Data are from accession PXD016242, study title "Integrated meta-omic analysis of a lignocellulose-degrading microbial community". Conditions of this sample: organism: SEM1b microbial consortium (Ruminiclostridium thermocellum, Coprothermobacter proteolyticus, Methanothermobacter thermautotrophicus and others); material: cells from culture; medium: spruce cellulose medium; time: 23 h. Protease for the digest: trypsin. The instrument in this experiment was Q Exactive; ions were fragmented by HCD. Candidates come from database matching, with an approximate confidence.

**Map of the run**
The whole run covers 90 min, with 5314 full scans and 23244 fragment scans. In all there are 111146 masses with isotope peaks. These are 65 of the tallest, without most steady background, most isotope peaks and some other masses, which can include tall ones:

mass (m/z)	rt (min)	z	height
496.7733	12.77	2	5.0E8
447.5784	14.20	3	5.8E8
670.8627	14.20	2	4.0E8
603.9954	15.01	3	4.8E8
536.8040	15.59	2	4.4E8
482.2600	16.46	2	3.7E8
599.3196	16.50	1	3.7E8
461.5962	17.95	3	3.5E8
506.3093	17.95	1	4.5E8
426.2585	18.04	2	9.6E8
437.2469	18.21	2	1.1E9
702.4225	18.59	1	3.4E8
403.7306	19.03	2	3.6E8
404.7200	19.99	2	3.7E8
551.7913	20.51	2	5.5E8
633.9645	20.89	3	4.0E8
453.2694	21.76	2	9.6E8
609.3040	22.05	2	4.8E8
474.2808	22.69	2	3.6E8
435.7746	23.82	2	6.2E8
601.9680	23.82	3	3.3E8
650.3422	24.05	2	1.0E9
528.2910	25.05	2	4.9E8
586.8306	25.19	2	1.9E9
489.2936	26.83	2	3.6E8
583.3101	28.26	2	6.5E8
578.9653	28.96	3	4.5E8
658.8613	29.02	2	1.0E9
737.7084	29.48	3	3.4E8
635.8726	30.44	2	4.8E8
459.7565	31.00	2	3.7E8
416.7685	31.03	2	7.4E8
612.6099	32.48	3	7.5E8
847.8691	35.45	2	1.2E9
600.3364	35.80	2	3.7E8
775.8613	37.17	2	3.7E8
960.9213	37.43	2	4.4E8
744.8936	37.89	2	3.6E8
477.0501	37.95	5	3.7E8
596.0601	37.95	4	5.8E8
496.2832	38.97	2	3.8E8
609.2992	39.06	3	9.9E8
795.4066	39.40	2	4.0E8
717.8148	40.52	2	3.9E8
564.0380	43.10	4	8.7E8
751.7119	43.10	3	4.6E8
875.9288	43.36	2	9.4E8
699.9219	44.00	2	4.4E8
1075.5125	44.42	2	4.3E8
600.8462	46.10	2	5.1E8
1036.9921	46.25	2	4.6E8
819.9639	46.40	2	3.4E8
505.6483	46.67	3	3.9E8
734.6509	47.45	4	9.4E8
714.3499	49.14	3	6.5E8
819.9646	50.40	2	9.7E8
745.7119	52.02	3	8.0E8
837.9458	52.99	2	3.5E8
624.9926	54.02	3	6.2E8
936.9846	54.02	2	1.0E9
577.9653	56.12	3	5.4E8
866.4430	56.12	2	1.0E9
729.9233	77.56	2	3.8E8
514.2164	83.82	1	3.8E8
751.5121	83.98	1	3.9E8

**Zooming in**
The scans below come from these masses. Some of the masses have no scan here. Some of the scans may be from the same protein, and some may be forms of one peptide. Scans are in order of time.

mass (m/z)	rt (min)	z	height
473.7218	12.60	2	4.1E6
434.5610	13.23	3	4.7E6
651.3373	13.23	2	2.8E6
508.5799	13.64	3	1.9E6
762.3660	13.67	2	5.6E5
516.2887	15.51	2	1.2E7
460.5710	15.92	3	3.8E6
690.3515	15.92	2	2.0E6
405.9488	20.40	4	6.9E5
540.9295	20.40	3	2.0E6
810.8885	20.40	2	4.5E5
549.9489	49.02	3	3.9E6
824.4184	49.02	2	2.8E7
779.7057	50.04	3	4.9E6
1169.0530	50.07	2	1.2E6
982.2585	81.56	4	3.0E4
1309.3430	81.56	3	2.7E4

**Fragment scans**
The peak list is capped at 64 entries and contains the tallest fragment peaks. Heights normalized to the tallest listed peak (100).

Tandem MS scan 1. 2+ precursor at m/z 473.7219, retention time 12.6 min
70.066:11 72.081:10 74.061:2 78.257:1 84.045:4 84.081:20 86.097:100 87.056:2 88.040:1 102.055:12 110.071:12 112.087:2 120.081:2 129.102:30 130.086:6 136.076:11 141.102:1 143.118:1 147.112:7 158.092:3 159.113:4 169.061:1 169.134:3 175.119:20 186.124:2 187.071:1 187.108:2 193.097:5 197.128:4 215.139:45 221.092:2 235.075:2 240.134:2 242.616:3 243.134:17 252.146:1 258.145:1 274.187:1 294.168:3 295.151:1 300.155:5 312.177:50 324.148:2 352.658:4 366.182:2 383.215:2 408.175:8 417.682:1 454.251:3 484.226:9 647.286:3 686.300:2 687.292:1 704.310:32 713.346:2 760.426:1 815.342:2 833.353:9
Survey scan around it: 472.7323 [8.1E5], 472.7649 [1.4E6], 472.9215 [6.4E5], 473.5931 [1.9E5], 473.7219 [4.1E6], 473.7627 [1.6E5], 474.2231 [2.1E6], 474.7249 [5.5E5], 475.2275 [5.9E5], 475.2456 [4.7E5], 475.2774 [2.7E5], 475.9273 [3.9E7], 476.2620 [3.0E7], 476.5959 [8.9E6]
Assigned peaks: imm(E-H2O) at 84.045 | imm(L/I) at 86.097 | imm(D) at 88.040 | imm(E) at 102.055 | imm(H) at 110.071 | imm(R-NH3) at 112.087 | imm(Y) at 136.076 | y_1-NH3 at 158.092 | int EG-H2O at 169.061 | y_1 at 175.119 | int EG at 187.071 | int GY-CO at 193.097 | a_2 at 215.139 | int GY at 221.092 | y_4++ at 242.616 | b_2 at 243.134 | y_2-H2O at 294.168 | y_2-NH3 at 295.151 | b_3 at 300.155 | y_2 at 312.177 | y_5++ at 324.148 | y_6++ at 352.658 | y_7-H2O++ at 408.175 | y_4 at 484.226 | y_5 at 647.286 | y_6-H2O at 686.300 | y_6 at 704.310 | y_7-H2O at 815.342 | y_7 at 833.353
Proposed peptide: LEGYGDHR (prob. 0.99)

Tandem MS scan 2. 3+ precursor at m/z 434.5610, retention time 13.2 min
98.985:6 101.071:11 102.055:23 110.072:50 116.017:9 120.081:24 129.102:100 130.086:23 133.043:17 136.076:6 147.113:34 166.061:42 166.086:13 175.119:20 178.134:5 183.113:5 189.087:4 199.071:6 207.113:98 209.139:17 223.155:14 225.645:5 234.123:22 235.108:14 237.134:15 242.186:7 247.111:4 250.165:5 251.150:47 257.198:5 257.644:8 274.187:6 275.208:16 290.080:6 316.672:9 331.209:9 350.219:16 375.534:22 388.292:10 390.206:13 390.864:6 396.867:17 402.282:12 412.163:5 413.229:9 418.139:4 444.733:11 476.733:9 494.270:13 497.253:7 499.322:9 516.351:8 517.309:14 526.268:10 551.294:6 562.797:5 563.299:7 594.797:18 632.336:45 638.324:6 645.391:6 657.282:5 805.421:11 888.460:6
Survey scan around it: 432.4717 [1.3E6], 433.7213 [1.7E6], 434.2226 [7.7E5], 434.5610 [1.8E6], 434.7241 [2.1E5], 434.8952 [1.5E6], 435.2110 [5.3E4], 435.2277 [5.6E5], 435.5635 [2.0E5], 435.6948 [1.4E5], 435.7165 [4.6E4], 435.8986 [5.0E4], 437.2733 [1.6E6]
Assigned peaks: imm(Q) at 101.071 | imm(E) at 102.055 | imm(H) at 110.072 | y_1-H2O at 129.102 | y_1-NH3 at 130.086 | imm(C(cam)) at 133.043 | y_1 at 147.113 | a_2 at 223.155 | y_4-NH3++ at 250.165 | b_2 at 251.150 | y_2-H2O at 257.198 | y_2 at 275.208 | b_3 at 350.219 | y_3 at 388.292 | y_9+++ at 396.867 | precursor-CH4SO+++ at 413.229 | int C[Carbamidomethyl]EQ at 418.139 | y_7-CH4SO++ at 444.733 | y_7++ at 476.733 | y_8-CH4SO++ at 494.270 | b_4 at 497.253 | y_4-NH3 at 499.322 | y_4 at 516.351 | y_8++ at 526.268 | y_9-CH4SO++ at 562.797 | y_9-CH4SO++ iso1 at 563.299 | y_9++ at 594.797 | y_5 at 645.391 | b_5 at 657.282 | y_6 at 805.421 | y_7-CH4SO at 888.460
Proposed peptide: IHVM[Oxidation]C[Carbamidomethyl]EQLKK (prob. 0.99)

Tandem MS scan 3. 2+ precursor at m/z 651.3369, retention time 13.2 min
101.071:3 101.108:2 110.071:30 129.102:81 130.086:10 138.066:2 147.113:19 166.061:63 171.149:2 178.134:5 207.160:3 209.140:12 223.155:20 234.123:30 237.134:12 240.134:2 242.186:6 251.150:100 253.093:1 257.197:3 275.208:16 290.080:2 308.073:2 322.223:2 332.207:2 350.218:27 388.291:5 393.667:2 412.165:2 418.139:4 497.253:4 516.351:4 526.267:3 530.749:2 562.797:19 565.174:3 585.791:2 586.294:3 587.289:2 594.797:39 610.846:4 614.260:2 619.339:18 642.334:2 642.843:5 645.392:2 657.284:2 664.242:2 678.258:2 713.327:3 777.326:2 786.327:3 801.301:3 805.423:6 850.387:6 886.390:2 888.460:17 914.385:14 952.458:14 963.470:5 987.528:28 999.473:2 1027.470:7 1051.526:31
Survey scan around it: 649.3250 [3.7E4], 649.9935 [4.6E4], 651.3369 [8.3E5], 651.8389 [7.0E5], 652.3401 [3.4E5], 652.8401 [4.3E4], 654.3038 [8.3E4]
Same neutral mass as scan 2, at another charge and at about the same time. Shared peaks include that scan's y_1, y_2, y_3, y_4, y_5, y_6, y_8++ and y_9++.
Assigned peaks: imm(Q) at 101.071 | imm(K) at 101.108 | imm(H) at 110.071 | y_1-H2O at 129.102 | y_1-NH3 at 130.086 | y_1 at 147.113 | int HV-CO at 209.140 | a_2 at 223.155 | int HV at 237.134 | int LK at 242.186 | b_2 at 251.150 | y_2-H2O at 257.197 | y_2 at 275.208 | int C[Carbamidomethyl]E at 290.080 | int M[Oxidation]C[Carbamidomethyl] at 308.073 | a_3 at 322.223 | b_3-H2O at 332.207 | b_3 at 350.218 | y_3 at 388.291 | b_6++ at 393.667 | int C[Carbamidomethyl]EQ at 418.139 | b_4 at 497.253 | y_4 at 516.351 | y_8++ at 526.267 | y_9-CH4SO++ at 562.797 | int M[Oxidation]C[Carbamidomethyl]EQ at 565.174 | y_9-H2O++ at 585.791 | y_9-H2O++ iso1 at 586.294 | y_9++ at 594.797 | precursor-CH4SO++ at 619.339 | precursor-H2O++ at 642.334 | y_5 at 645.392 | b_5 at 657.284 | b_6 at 786.327 | y_6 at 805.423 | b_7-CH4SO at 850.387 | a_7 at 886.390 | y_7-CH4SO at 888.460 | b_7 at 914.385 | y_7 at 952.458 | b_8-CH4SO at 963.470 | y_8-CH4SO at 987.528 | a_8 at 999.473 | b_8 at 1027.470 | y_8 at 1051.526
Proposed peptide: IHVM[Oxidation]C[Carbamidomethyl]EQLKK (prob. 0.90)

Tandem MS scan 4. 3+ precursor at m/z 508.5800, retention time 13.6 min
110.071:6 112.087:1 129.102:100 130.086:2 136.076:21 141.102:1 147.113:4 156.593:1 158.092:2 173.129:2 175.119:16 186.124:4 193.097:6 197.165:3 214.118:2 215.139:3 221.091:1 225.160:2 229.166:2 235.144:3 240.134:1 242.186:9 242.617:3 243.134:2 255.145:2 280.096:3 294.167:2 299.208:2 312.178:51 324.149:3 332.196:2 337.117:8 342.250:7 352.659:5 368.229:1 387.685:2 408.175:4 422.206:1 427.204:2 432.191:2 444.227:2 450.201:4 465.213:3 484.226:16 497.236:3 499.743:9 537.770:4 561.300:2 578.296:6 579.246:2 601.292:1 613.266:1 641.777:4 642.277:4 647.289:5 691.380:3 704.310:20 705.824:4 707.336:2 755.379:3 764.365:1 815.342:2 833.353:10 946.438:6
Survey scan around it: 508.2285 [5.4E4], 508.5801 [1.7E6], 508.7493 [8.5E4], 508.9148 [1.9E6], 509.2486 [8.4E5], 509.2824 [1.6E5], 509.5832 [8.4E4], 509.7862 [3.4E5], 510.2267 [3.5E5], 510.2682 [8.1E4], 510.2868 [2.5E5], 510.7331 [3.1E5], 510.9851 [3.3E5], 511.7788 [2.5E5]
Relative to scan 1, this peptide measures about 577.29 Da heavier. The peaks in common include scan 1's y_2, y_4, y_4++, y_5, y_5++, y_6, y_6++ and y_7.
Assigned peaks: imm(H) at 110.071 | imm(R-NH3) at 112.087 | imm(Y) at 136.076 | b_3-H2O++ at 141.102 | y_2++ at 156.593 | y_1-NH3 at 158.092 | y_1 at 175.119 | int KG at 186.124 | int GY-CO at 193.097 | int LE-CO at 215.139 | int GY at 221.091 | b_2-NH3 at 225.160 | b_2 at 242.186 | y_4++ at 242.617 | int LE at 243.134 | int C[Trioxidation]K at 280.096 | y_2-H2O at 294.167 | b_3 at 299.208 | y_2 at 312.178 | y_5++ at 324.149 | int KGC[Trioxidation] at 337.117 | y_6++ at 352.659 | y_7-H2O++ at 408.175 | a_4 at 422.206 | y_3 at 427.204 | b_4-H2O at 432.191 | b_4 at 450.201 | y_8-NH3++ at 465.213 | y_4 at 484.226 | y_9++ at 537.770 | b_5 at 578.296 | y_10++ at 613.266 | y_11++ at 641.777 | y_11++ iso1 at 642.277 | y_5 at 647.289 | b_6 at 691.380 | y_6 at 704.310 | y_12++ at 705.824 | y_7-H2O at 815.342 | y_7 at 833.353 | y_8 at 946.438
Proposed peptide: LKGC[Trioxidation]KLEGYGDHR (prob. 0.90)

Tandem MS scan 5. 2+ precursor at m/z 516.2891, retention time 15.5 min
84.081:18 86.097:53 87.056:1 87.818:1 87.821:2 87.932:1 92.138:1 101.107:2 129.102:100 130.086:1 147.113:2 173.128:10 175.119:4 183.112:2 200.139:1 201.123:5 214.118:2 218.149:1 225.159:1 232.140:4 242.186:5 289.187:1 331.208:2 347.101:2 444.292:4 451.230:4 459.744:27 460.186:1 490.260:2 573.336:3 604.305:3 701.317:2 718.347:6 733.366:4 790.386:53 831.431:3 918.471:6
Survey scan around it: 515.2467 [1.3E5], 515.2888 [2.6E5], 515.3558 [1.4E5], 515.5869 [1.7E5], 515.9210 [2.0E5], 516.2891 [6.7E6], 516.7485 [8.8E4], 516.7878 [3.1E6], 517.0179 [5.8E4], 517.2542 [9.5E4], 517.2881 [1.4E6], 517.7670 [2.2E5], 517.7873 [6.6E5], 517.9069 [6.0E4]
Assigned peaks: imm(K-NH3) at 84.081 | imm(L/I) at 86.097 | imm(K) at 101.107 | y_1 at 175.119 | b_2-NH3 at 225.159 | y_2 at 232.140 | b_2 at 242.186 | y_3 at 331.208 | int GC[Carbamidomethyl]E at 347.101 | y_4 at 444.292 | y_8-NH3++ at 451.230 | y_8++ at 459.744 | int GC[Carbamidomethyl]EL at 460.186 | y_5 at 573.336 | y_6 at 733.366 | y_7 at 790.386
Proposed peptide: IKGC[Carbamidomethyl]ELVGR (prob. 0.99)

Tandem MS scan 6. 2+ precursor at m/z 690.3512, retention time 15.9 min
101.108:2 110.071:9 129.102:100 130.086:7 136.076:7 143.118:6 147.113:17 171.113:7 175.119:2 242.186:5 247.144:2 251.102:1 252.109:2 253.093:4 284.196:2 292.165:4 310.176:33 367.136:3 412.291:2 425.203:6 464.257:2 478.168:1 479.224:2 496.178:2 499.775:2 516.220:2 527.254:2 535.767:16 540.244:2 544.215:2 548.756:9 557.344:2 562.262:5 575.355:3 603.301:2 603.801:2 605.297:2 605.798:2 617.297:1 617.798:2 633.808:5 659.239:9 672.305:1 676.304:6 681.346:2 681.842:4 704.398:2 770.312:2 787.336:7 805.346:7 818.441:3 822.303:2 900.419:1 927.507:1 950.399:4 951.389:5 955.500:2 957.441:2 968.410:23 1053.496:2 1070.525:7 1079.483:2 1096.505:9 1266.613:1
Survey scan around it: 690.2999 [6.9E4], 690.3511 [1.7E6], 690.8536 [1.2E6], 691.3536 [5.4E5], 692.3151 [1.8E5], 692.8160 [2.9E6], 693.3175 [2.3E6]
Assigned peaks: imm(K) at 101.108 | imm(H) at 110.071 | y_1-H2O at 129.102 | y_1-NH3 at 130.086 | imm(Y) at 136.076 | a_2 at 143.118 | y_1 at 147.113 | b_2 at 171.113 | int IK at 242.186 | int NH at 252.109 | int HD at 253.093 | b_3 at 284.196 | y_2-H2O at 292.165 | y_2 at 310.176 | int NHD at 367.136 | b_4 at 412.291 | y_3 at 425.203 | int ENHD at 496.178 | b_9-NH3++ at 527.254 | b_9++ at 535.767 | y_8-NH3++ at 540.244 | int YENH at 544.215 | y_8++ at 548.756 | b_5-H2O at 557.344 | y_4 at 562.262 | b_5 at 575.355 | y_9++ at 605.297 | y_9++ iso1 at 605.798 | b_10++ at 617.297 | b_10++ iso1 at 617.798 | y_10++ at 633.808 | y_5 at 676.304 | precursor-H2O++ at 681.346 | precursor-NH3++ at 681.842 | b_6 at 704.398 | y_6-H2O at 787.336 | y_6 at 805.346 | b_7 at 818.441 | a_8 at 927.507 | y_7-H2O at 950.399 | y_7-NH3 at 951.389 | b_8 at 955.500 | y_7 at 968.410 | b_9-NH3 at 1053.496 | b_9 at 1070.525 | y_8-NH3 at 1079.483 | y_8 at 1096.505 | y_10 at 1266.613
Proposed peptide: LGIKYENHDYK (prob. 0.99)

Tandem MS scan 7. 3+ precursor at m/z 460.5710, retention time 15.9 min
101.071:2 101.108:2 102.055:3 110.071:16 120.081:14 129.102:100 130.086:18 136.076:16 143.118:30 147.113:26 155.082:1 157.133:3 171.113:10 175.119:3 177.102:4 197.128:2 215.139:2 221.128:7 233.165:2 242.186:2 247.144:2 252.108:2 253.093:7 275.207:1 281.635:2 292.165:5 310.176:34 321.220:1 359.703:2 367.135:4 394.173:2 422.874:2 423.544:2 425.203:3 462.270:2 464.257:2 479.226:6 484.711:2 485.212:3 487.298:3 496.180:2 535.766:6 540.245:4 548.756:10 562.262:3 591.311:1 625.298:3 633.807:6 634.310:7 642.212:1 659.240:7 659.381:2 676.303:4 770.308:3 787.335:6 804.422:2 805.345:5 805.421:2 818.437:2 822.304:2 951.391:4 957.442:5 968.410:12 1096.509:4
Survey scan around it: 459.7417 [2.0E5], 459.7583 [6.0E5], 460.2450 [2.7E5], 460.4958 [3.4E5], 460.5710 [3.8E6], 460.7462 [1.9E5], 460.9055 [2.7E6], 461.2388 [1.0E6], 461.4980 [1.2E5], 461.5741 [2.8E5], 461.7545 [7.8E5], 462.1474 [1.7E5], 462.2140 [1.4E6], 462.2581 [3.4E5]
Same neutral mass as scan 6, at another charge and at about the same time. Shared peaks include scan 6's y_3, y_4, y_5, y_6, y_7, y_8, y_8++ and y_10++.
Assigned peaks: imm(K) at 101.108 | imm(E) at 102.055 | imm(H) at 110.071 | y_1-H2O at 129.102 | y_1-NH3 at 130.086 | imm(Y) at 136.076 | a_2 at 143.118 | y_1 at 147.113 | b_2 at 171.113 | int IK at 242.186 | int NH at 252.108 | int HD at 253.093 | y_4++ at 281.635 | y_2-H2O at 292.165 | y_2 at 310.176 | int NHD at 367.135 | y_6-H2O++ at 394.173 | y_10+++ at 422.874 | y_3 at 425.203 | int GIKY at 462.270 | y_7++ at 484.711 | int ENHD at 496.180 | b_9++ at 535.766 | y_8-NH3++ at 540.245 | y_8++ at 548.756 | y_4 at 562.262 | y_10-NH3++ at 625.298 | y_10++ at 633.807 | y_10++ iso1 at 634.310 | y_5 at 676.303 | y_6-H2O at 787.335 | y_6 at 805.345 | b_7 at 818.437 | y_7-NH3 at 951.391 | y_7 at 968.410 | y_8 at 1096.509
Proposed peptide: LGIKYENHDYK (prob. 0.99)

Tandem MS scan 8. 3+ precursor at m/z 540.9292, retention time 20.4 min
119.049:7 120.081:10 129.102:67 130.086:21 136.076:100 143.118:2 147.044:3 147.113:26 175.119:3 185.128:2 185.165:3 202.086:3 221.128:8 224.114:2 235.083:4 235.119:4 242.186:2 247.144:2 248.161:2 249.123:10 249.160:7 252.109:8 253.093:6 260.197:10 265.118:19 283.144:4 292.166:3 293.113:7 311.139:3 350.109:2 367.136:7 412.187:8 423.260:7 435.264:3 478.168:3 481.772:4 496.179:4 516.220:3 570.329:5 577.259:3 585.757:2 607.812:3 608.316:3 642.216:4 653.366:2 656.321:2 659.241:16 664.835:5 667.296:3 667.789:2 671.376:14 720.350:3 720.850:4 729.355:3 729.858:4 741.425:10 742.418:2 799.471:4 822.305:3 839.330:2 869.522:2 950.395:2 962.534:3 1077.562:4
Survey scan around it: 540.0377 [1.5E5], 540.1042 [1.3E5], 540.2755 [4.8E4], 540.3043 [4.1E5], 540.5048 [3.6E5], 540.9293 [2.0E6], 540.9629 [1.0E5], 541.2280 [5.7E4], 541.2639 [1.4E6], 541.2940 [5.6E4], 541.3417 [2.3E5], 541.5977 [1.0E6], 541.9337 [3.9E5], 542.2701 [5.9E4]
Assigned peaks: imm(F) at 120.081 | y_1-H2O at 129.102 | y_1-NH3 at 130.086 | imm(Y) at 136.076 | y_1 at 147.113 | int TF-CO at 221.128 | int NH-CO at 224.114 | y_2-H2O at 242.186 | int TF at 249.123 | int NH at 252.109 | int HD at 253.093 | y_2 at 260.197 | a_2 at 265.118 | int FY-CO at 283.144 | int YK at 292.166 | b_2 at 293.113 | int FY at 311.139 | int NHD at 367.136 | int TFY at 412.187 | y_3 at 423.260 | y_7++ at 481.772 | int ENHD at 496.179 | y_4 at 570.329 | y_9++ at 607.812 | y_9++ iso1 at 608.316 | b_5-NH3 at 642.216 | y_5-H2O at 653.366 | y_10-NH3++ at 656.321 | b_5 at 659.241 | y_10++ at 664.835 | y_5 at 671.376 | y_11-H2O++ at 720.350 | y_11-NH3++ at 720.850 | y_11++ at 729.355 | y_11++ iso1 at 729.858 | y_6 at 799.471 | b_6 at 822.305 | b_7 at 950.395 | y_7 at 962.534 | y_8 at 1077.562
Proposed peptide: YENHDYKTFYIK (prob. 0.99)

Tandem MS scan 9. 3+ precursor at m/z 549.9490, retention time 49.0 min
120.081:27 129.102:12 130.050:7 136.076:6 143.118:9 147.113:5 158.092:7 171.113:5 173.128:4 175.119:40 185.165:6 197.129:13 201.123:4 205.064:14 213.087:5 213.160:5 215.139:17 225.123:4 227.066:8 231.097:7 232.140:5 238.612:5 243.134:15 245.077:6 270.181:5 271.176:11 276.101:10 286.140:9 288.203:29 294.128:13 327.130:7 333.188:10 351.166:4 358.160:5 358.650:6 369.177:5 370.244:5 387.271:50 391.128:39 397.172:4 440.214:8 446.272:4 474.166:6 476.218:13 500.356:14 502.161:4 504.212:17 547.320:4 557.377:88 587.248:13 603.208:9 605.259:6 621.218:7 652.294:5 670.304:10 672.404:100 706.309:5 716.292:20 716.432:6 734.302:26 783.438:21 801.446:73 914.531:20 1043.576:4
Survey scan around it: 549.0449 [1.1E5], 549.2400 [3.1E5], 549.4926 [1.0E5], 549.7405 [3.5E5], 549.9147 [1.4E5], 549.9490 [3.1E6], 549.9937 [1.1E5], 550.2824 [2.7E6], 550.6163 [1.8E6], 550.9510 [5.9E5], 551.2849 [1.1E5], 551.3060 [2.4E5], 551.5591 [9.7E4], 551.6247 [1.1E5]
Assigned peaks: int GL-CO at 143.118 | y_1-NH3 at 158.092 | int GL at 171.113 | y_1 at 175.119 | int LV-CO at 185.165 | int IT-H2O at 197.129 | b_2 at 205.064 | int TE-H2O at 213.087 | int LV at 213.160 | int IT at 215.139 | int EL-H2O at 225.123 | int ED-H2O at 227.066 | int TE at 231.097 | int EL at 243.134 | int ED at 245.077 | int GLV at 270.181 | y_2-NH3 at 271.176 | b_3 at 276.101 | int DGL at 286.140 | y_2 at 288.203 | b_4-CH4SO at 327.130 | int LED at 358.160 | y_3-NH3 at 370.244 | y_3 at 387.271 | b_4 at 391.128 | b_5-CH4SO at 440.214 | a_5 at 476.218 | y_4 at 500.356 | b_5 at 504.212 | y_5 at 557.377 | b_6-H2O at 587.248 | b_6 at 605.259 | b_7-CH4SO at 670.304 | y_6 at 672.404 | a_7 at 706.309 | b_7-H2O at 716.292 | b_7 at 734.302 | y_7-H2O at 783.438 | y_7 at 801.446 | y_8 at 914.531 | y_9 at 1043.576
Proposed peptide: M[Oxidation]GADITELEDGLVIR (prob. 0.99)

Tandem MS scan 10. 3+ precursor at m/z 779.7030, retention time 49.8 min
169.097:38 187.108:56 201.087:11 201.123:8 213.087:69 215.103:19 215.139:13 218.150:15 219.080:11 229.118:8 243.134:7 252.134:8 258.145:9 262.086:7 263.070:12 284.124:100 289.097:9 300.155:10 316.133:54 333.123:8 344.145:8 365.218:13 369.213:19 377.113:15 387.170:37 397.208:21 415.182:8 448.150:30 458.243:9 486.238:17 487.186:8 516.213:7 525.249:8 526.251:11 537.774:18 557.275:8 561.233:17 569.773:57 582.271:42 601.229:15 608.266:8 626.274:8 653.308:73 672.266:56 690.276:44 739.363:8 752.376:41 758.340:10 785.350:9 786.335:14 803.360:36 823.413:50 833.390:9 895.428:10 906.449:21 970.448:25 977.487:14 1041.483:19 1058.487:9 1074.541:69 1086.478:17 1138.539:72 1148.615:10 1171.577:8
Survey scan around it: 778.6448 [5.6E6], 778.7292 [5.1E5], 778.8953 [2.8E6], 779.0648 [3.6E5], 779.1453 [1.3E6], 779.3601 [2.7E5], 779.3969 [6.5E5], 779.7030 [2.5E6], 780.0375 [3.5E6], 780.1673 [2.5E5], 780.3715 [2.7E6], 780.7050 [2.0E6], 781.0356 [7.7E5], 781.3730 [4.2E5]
Assigned peaks: int PA at 169.097 | y_2-NH3 at 201.123 | int PD at 213.087 | a_2 at 215.139 | y_2 at 218.150 | int AM[Oxidation] at 219.080 | int ID at 229.118 | b_2 at 243.134 | int M[Oxidation]N at 262.086 | int DM[Oxidation] at 263.070 | int PDA at 284.124 | int AGC[Carbamidomethyl] at 289.097 | int DAL at 300.155 | int PAM[Oxidation] at 316.133 | int M[Oxidation]NA at 333.123 | y_3 at 365.218 | int DM[Oxidation]N at 377.113 | int PAM[Oxidation]A at 387.170 | int AIPD at 397.208 | int DM[Oxidation]NA at 448.150 | int PAM[Oxidation]AV at 486.238 | b_4-H2O at 487.186 | y_4 at 525.249 | y_11-CH4SO++ at 537.774 | int PAM[Oxidation]AVA at 557.275 | y_11++ at 569.773 | y_5 at 582.271 | b_5-H2O at 601.229 | b_6-CH4SO at 626.274 | y_6 at 653.308 | b_6-H2O at 672.266 | b_6 at 690.276 | b_7-CH4SO at 739.363 | y_7 at 752.376 | b_7-H2O at 785.350 | b_7-NH3 at 786.335 | b_7 at 803.360 | y_8 at 823.413 | y_9-CH4SO at 906.449 | y_9 at 970.448 | y_10-CH4SO at 977.487 | y_10 at 1041.483 | a_10 at 1058.487 | y_11-CH4SO at 1074.541 | b_10 at 1086.478 | y_11 at 1138.539
Proposed peptide: EIDM[Oxidation]NAIPDALPAM[Oxidation]AVAGC[Carbamidomethyl]FAK (prob. 0.99)

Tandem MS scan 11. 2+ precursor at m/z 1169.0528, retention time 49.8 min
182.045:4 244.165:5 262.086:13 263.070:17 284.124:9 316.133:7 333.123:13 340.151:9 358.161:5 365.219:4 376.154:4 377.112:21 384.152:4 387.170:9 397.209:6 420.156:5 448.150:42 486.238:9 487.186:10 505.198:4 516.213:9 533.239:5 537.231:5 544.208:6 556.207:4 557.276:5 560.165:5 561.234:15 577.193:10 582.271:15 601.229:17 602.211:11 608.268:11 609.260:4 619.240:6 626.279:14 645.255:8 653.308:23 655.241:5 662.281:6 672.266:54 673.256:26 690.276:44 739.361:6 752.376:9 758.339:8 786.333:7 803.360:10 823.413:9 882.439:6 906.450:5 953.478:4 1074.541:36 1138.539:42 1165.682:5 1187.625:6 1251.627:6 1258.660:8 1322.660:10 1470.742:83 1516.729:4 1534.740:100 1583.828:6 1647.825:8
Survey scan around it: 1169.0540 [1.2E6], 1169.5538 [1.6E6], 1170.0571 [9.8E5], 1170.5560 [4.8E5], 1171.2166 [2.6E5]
The same neutral mass as scan 10, at another charge and at about the same time. Shared peaks include scan 10's b_6, b_7, y_3, y_5, y_6, y_7, y_8 and y_11.
Assigned peaks: int M[Oxidation]N at 262.086 | int DM[Oxidation] at 263.070 | int PDA at 284.124 | int PAM[Oxidation] at 316.133 | int M[Oxidation]NA at 333.123 | b_3-H2O at 340.151 | b_3 at 358.161 | y_3 at 365.219 | int IDM[Oxidation] at 376.154 | int DM[Oxidation]N at 377.112 | int PAM[Oxidation]A at 387.170 | int AIPD at 397.209 | int DM[Oxidation]NA at 448.150 | int PAM[Oxidation]AV at 486.238 | b_4-H2O at 487.186 | b_4 at 505.198 | int PAM[Oxidation]AVA at 557.276 | y_5 at 582.271 | b_5-H2O at 601.229 | b_5-NH3 at 602.211 | b_5 at 619.240 | b_6-CH4SO at 626.279 | y_6 at 653.308 | a_6 at 662.281 | b_6-H2O at 672.266 | b_6-NH3 at 673.256 | b_6 at 690.276 | b_7-CH4SO at 739.361 | y_7 at 752.376 | b_7-NH3 at 786.333 | b_7 at 803.360 | y_8 at 823.413 | y_9-CH4SO at 906.450 | y_11-CH4SO at 1074.541 | y_11 at 1138.539 | y_12-CH4SO at 1187.625 | y_12 at 1251.627 | y_13-CH4SO at 1258.660 | y_13 at 1322.660 | y_15-CH4SO at 1470.742 | y_15-H2O at 1516.729 | y_15 at 1534.740 | y_16-CH4SO at 1583.828 | y_16 at 1647.825
Proposed peptide: EIDM[Oxidation]NAIPDALPAM[Oxidation]AVAGC[Carbamidomethyl]FAK (prob. 0.99)

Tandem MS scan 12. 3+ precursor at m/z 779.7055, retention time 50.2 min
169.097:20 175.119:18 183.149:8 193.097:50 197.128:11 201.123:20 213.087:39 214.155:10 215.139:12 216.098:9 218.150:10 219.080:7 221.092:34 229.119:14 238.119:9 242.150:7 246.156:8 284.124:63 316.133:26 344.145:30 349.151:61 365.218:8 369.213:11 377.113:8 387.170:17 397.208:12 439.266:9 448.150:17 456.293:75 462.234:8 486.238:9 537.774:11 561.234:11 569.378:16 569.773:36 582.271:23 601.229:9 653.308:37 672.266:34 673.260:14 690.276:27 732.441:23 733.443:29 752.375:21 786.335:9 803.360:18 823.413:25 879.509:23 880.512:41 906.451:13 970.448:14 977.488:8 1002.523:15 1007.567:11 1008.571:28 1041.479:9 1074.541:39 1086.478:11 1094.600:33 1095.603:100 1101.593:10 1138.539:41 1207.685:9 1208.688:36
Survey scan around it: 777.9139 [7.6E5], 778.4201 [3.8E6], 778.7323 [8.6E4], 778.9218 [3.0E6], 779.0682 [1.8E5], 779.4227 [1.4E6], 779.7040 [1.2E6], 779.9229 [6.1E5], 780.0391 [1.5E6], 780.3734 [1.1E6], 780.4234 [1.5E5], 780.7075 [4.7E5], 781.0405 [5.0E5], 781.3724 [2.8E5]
Same neutral mass as scan 11, in a different charge state and at about the same time. Recurring here: that scan's b_6, b_7, y_3, y_5, y_6, y_7, y_8 and y_11.
Assigned peaks: y_2-NH3 at 201.123 | a_2 at 215.139 | y_2 at 218.150 | int AVA at 242.150 | int PDA at 284.124 | int PAM[Oxidation] at 316.133 | y_3 at 365.218 | int DM[Oxidation]N at 377.113 | int PAM[Oxidation]A at 387.170 | int AIPD at 397.208 | int DM[Oxidation]NA at 448.150 | int PAM[Oxidation]AV at 486.238 | y_11-CH4SO++ at 537.774 | y_11++ at 569.773 | y_5 at 582.271 | b_5-H2O at 601.229 | y_6 at 653.308 | b_6-H2O at 672.266 | b_6 at 690.276 | y_7 at 752.375 | b_7-NH3 at 786.335 | b_7 at 803.360 | y_8 at 823.413 | y_9-CH4SO at 906.451 | y_9 at 970.448 | y_10-CH4SO at 977.488 | y_10 at 1041.479 | y_11-CH4SO at 1074.541 | b_10 at 1086.478 | y_11 at 1138.539
Proposed peptide: EIDM[Oxidation]NAIPDALPAM[Oxidation]AVAGC[Carbamidomethyl]FAK (prob. 0.99)

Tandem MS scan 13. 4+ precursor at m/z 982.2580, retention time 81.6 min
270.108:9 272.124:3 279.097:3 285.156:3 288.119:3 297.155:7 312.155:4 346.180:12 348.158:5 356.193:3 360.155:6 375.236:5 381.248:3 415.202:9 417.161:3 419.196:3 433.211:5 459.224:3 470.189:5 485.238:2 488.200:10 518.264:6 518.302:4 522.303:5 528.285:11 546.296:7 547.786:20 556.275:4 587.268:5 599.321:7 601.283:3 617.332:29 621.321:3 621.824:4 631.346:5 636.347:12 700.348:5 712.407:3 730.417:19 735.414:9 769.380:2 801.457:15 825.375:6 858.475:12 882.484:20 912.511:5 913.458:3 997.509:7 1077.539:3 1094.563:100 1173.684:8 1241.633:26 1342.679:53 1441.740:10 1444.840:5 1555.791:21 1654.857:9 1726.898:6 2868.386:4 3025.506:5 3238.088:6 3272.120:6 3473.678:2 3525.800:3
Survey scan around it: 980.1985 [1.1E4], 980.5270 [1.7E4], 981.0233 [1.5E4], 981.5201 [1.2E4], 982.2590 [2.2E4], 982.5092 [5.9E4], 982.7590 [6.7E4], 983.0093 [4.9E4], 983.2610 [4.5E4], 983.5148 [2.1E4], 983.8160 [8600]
Assigned peaks: int GET-H2O at 270.108 | int AEA at 272.124 | int GLN at 285.156 | int GET at 288.119 | b_3 at 346.180 | int M[Oxidation]SL at 348.158 | int AGLN at 356.193 | int FPD at 360.155 | y_3 at 375.236 | b_4-H2O at 415.202 | int EGET at 417.161 | int M[Oxidation]SLA at 419.196 | b_4 at 433.211 | int PDFV at 459.224 | a_5 at 518.302 | y_4 at 522.303 | b_5-H2O at 528.285 | b_5 at 546.296 | y_9++ at 547.786 | b_6-H2O at 599.321 | b_6 at 617.332 | y_10++ at 621.321 | y_10++ iso1 at 621.824 | y_5 at 636.347 | b_7-H2O at 712.407 | b_7 at 730.417 | y_6 at 735.414 | b_8 at 801.457 | b_9 at 858.475 | y_7 at 882.484 | y_8 at 997.509 | y_9-NH3 at 1077.539 | y_9 at 1094.563 | y_10 at 1241.633 | y_12 at 1441.740 | y_13 at 1555.791 | y_14 at 1654.857
Proposed peptide: VVM[Oxidation]SLAIAGLNAEGETVIDTAEAVNVTFPDFVNFLSR (prob. 0.99)

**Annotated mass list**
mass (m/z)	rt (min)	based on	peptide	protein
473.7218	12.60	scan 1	LEGYGDHR	aroA
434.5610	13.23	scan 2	IHVM[Oxidation]C[Carbamidomethyl]EQLKK	aroA
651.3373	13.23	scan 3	IHVM[Oxidation]C[Carbamidomethyl]EQLKK	aroA
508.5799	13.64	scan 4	LKGC[Trioxidation]KLEGYGDHR	aroA
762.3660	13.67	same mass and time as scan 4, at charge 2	LKGC[Trioxidation]KLEGYGDHR	aroA
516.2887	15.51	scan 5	IKGC[Carbamidomethyl]ELVGR	aroA
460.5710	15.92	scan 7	LGIKYENHDYK	aroA
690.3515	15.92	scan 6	LGIKYENHDYK	aroA
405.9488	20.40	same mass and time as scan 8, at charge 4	YENHDYKTFYIK	aroA
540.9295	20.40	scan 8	YENHDYKTFYIK	aroA
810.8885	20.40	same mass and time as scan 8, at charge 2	YENHDYKTFYIK	aroA
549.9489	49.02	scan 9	M[Oxidation]GADITELEDGLVIR	aroA
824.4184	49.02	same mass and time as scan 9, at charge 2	M[Oxidation]GADITELEDGLVIR	aroA
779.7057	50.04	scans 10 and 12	EIDM[Oxidation]NAIPDALPAM[Oxidation]AVAGC[Carbamidomethyl]FAK	aroA
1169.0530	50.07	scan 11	EIDM[Oxidation]NAIPDALPAM[Oxidation]AVAGC[Carbamidomethyl]FAK	aroA
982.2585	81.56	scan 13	VVM[Oxidation]SLAIAGLNAEGETVIDTAEAVNVTFPDFVNFLSR	aroA
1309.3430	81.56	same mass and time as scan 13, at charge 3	VVM[Oxidation]SLAIAGLNAEGETVIDTAEAVNVTFPDFVNFLSR	aroA

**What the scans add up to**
- Scans 1, 2, 3, 4, 5, 6, 7, 8, 9, 10, 11, 12 and 13: 9 peptides of 3-phosphoshikimate 1-carboxyvinyltransferase (aroA, A3DK03, Acetivibrio thermocellus). These scans cover residues 204-219, 288-318, 337-361 and 365-414 of its 423 residues.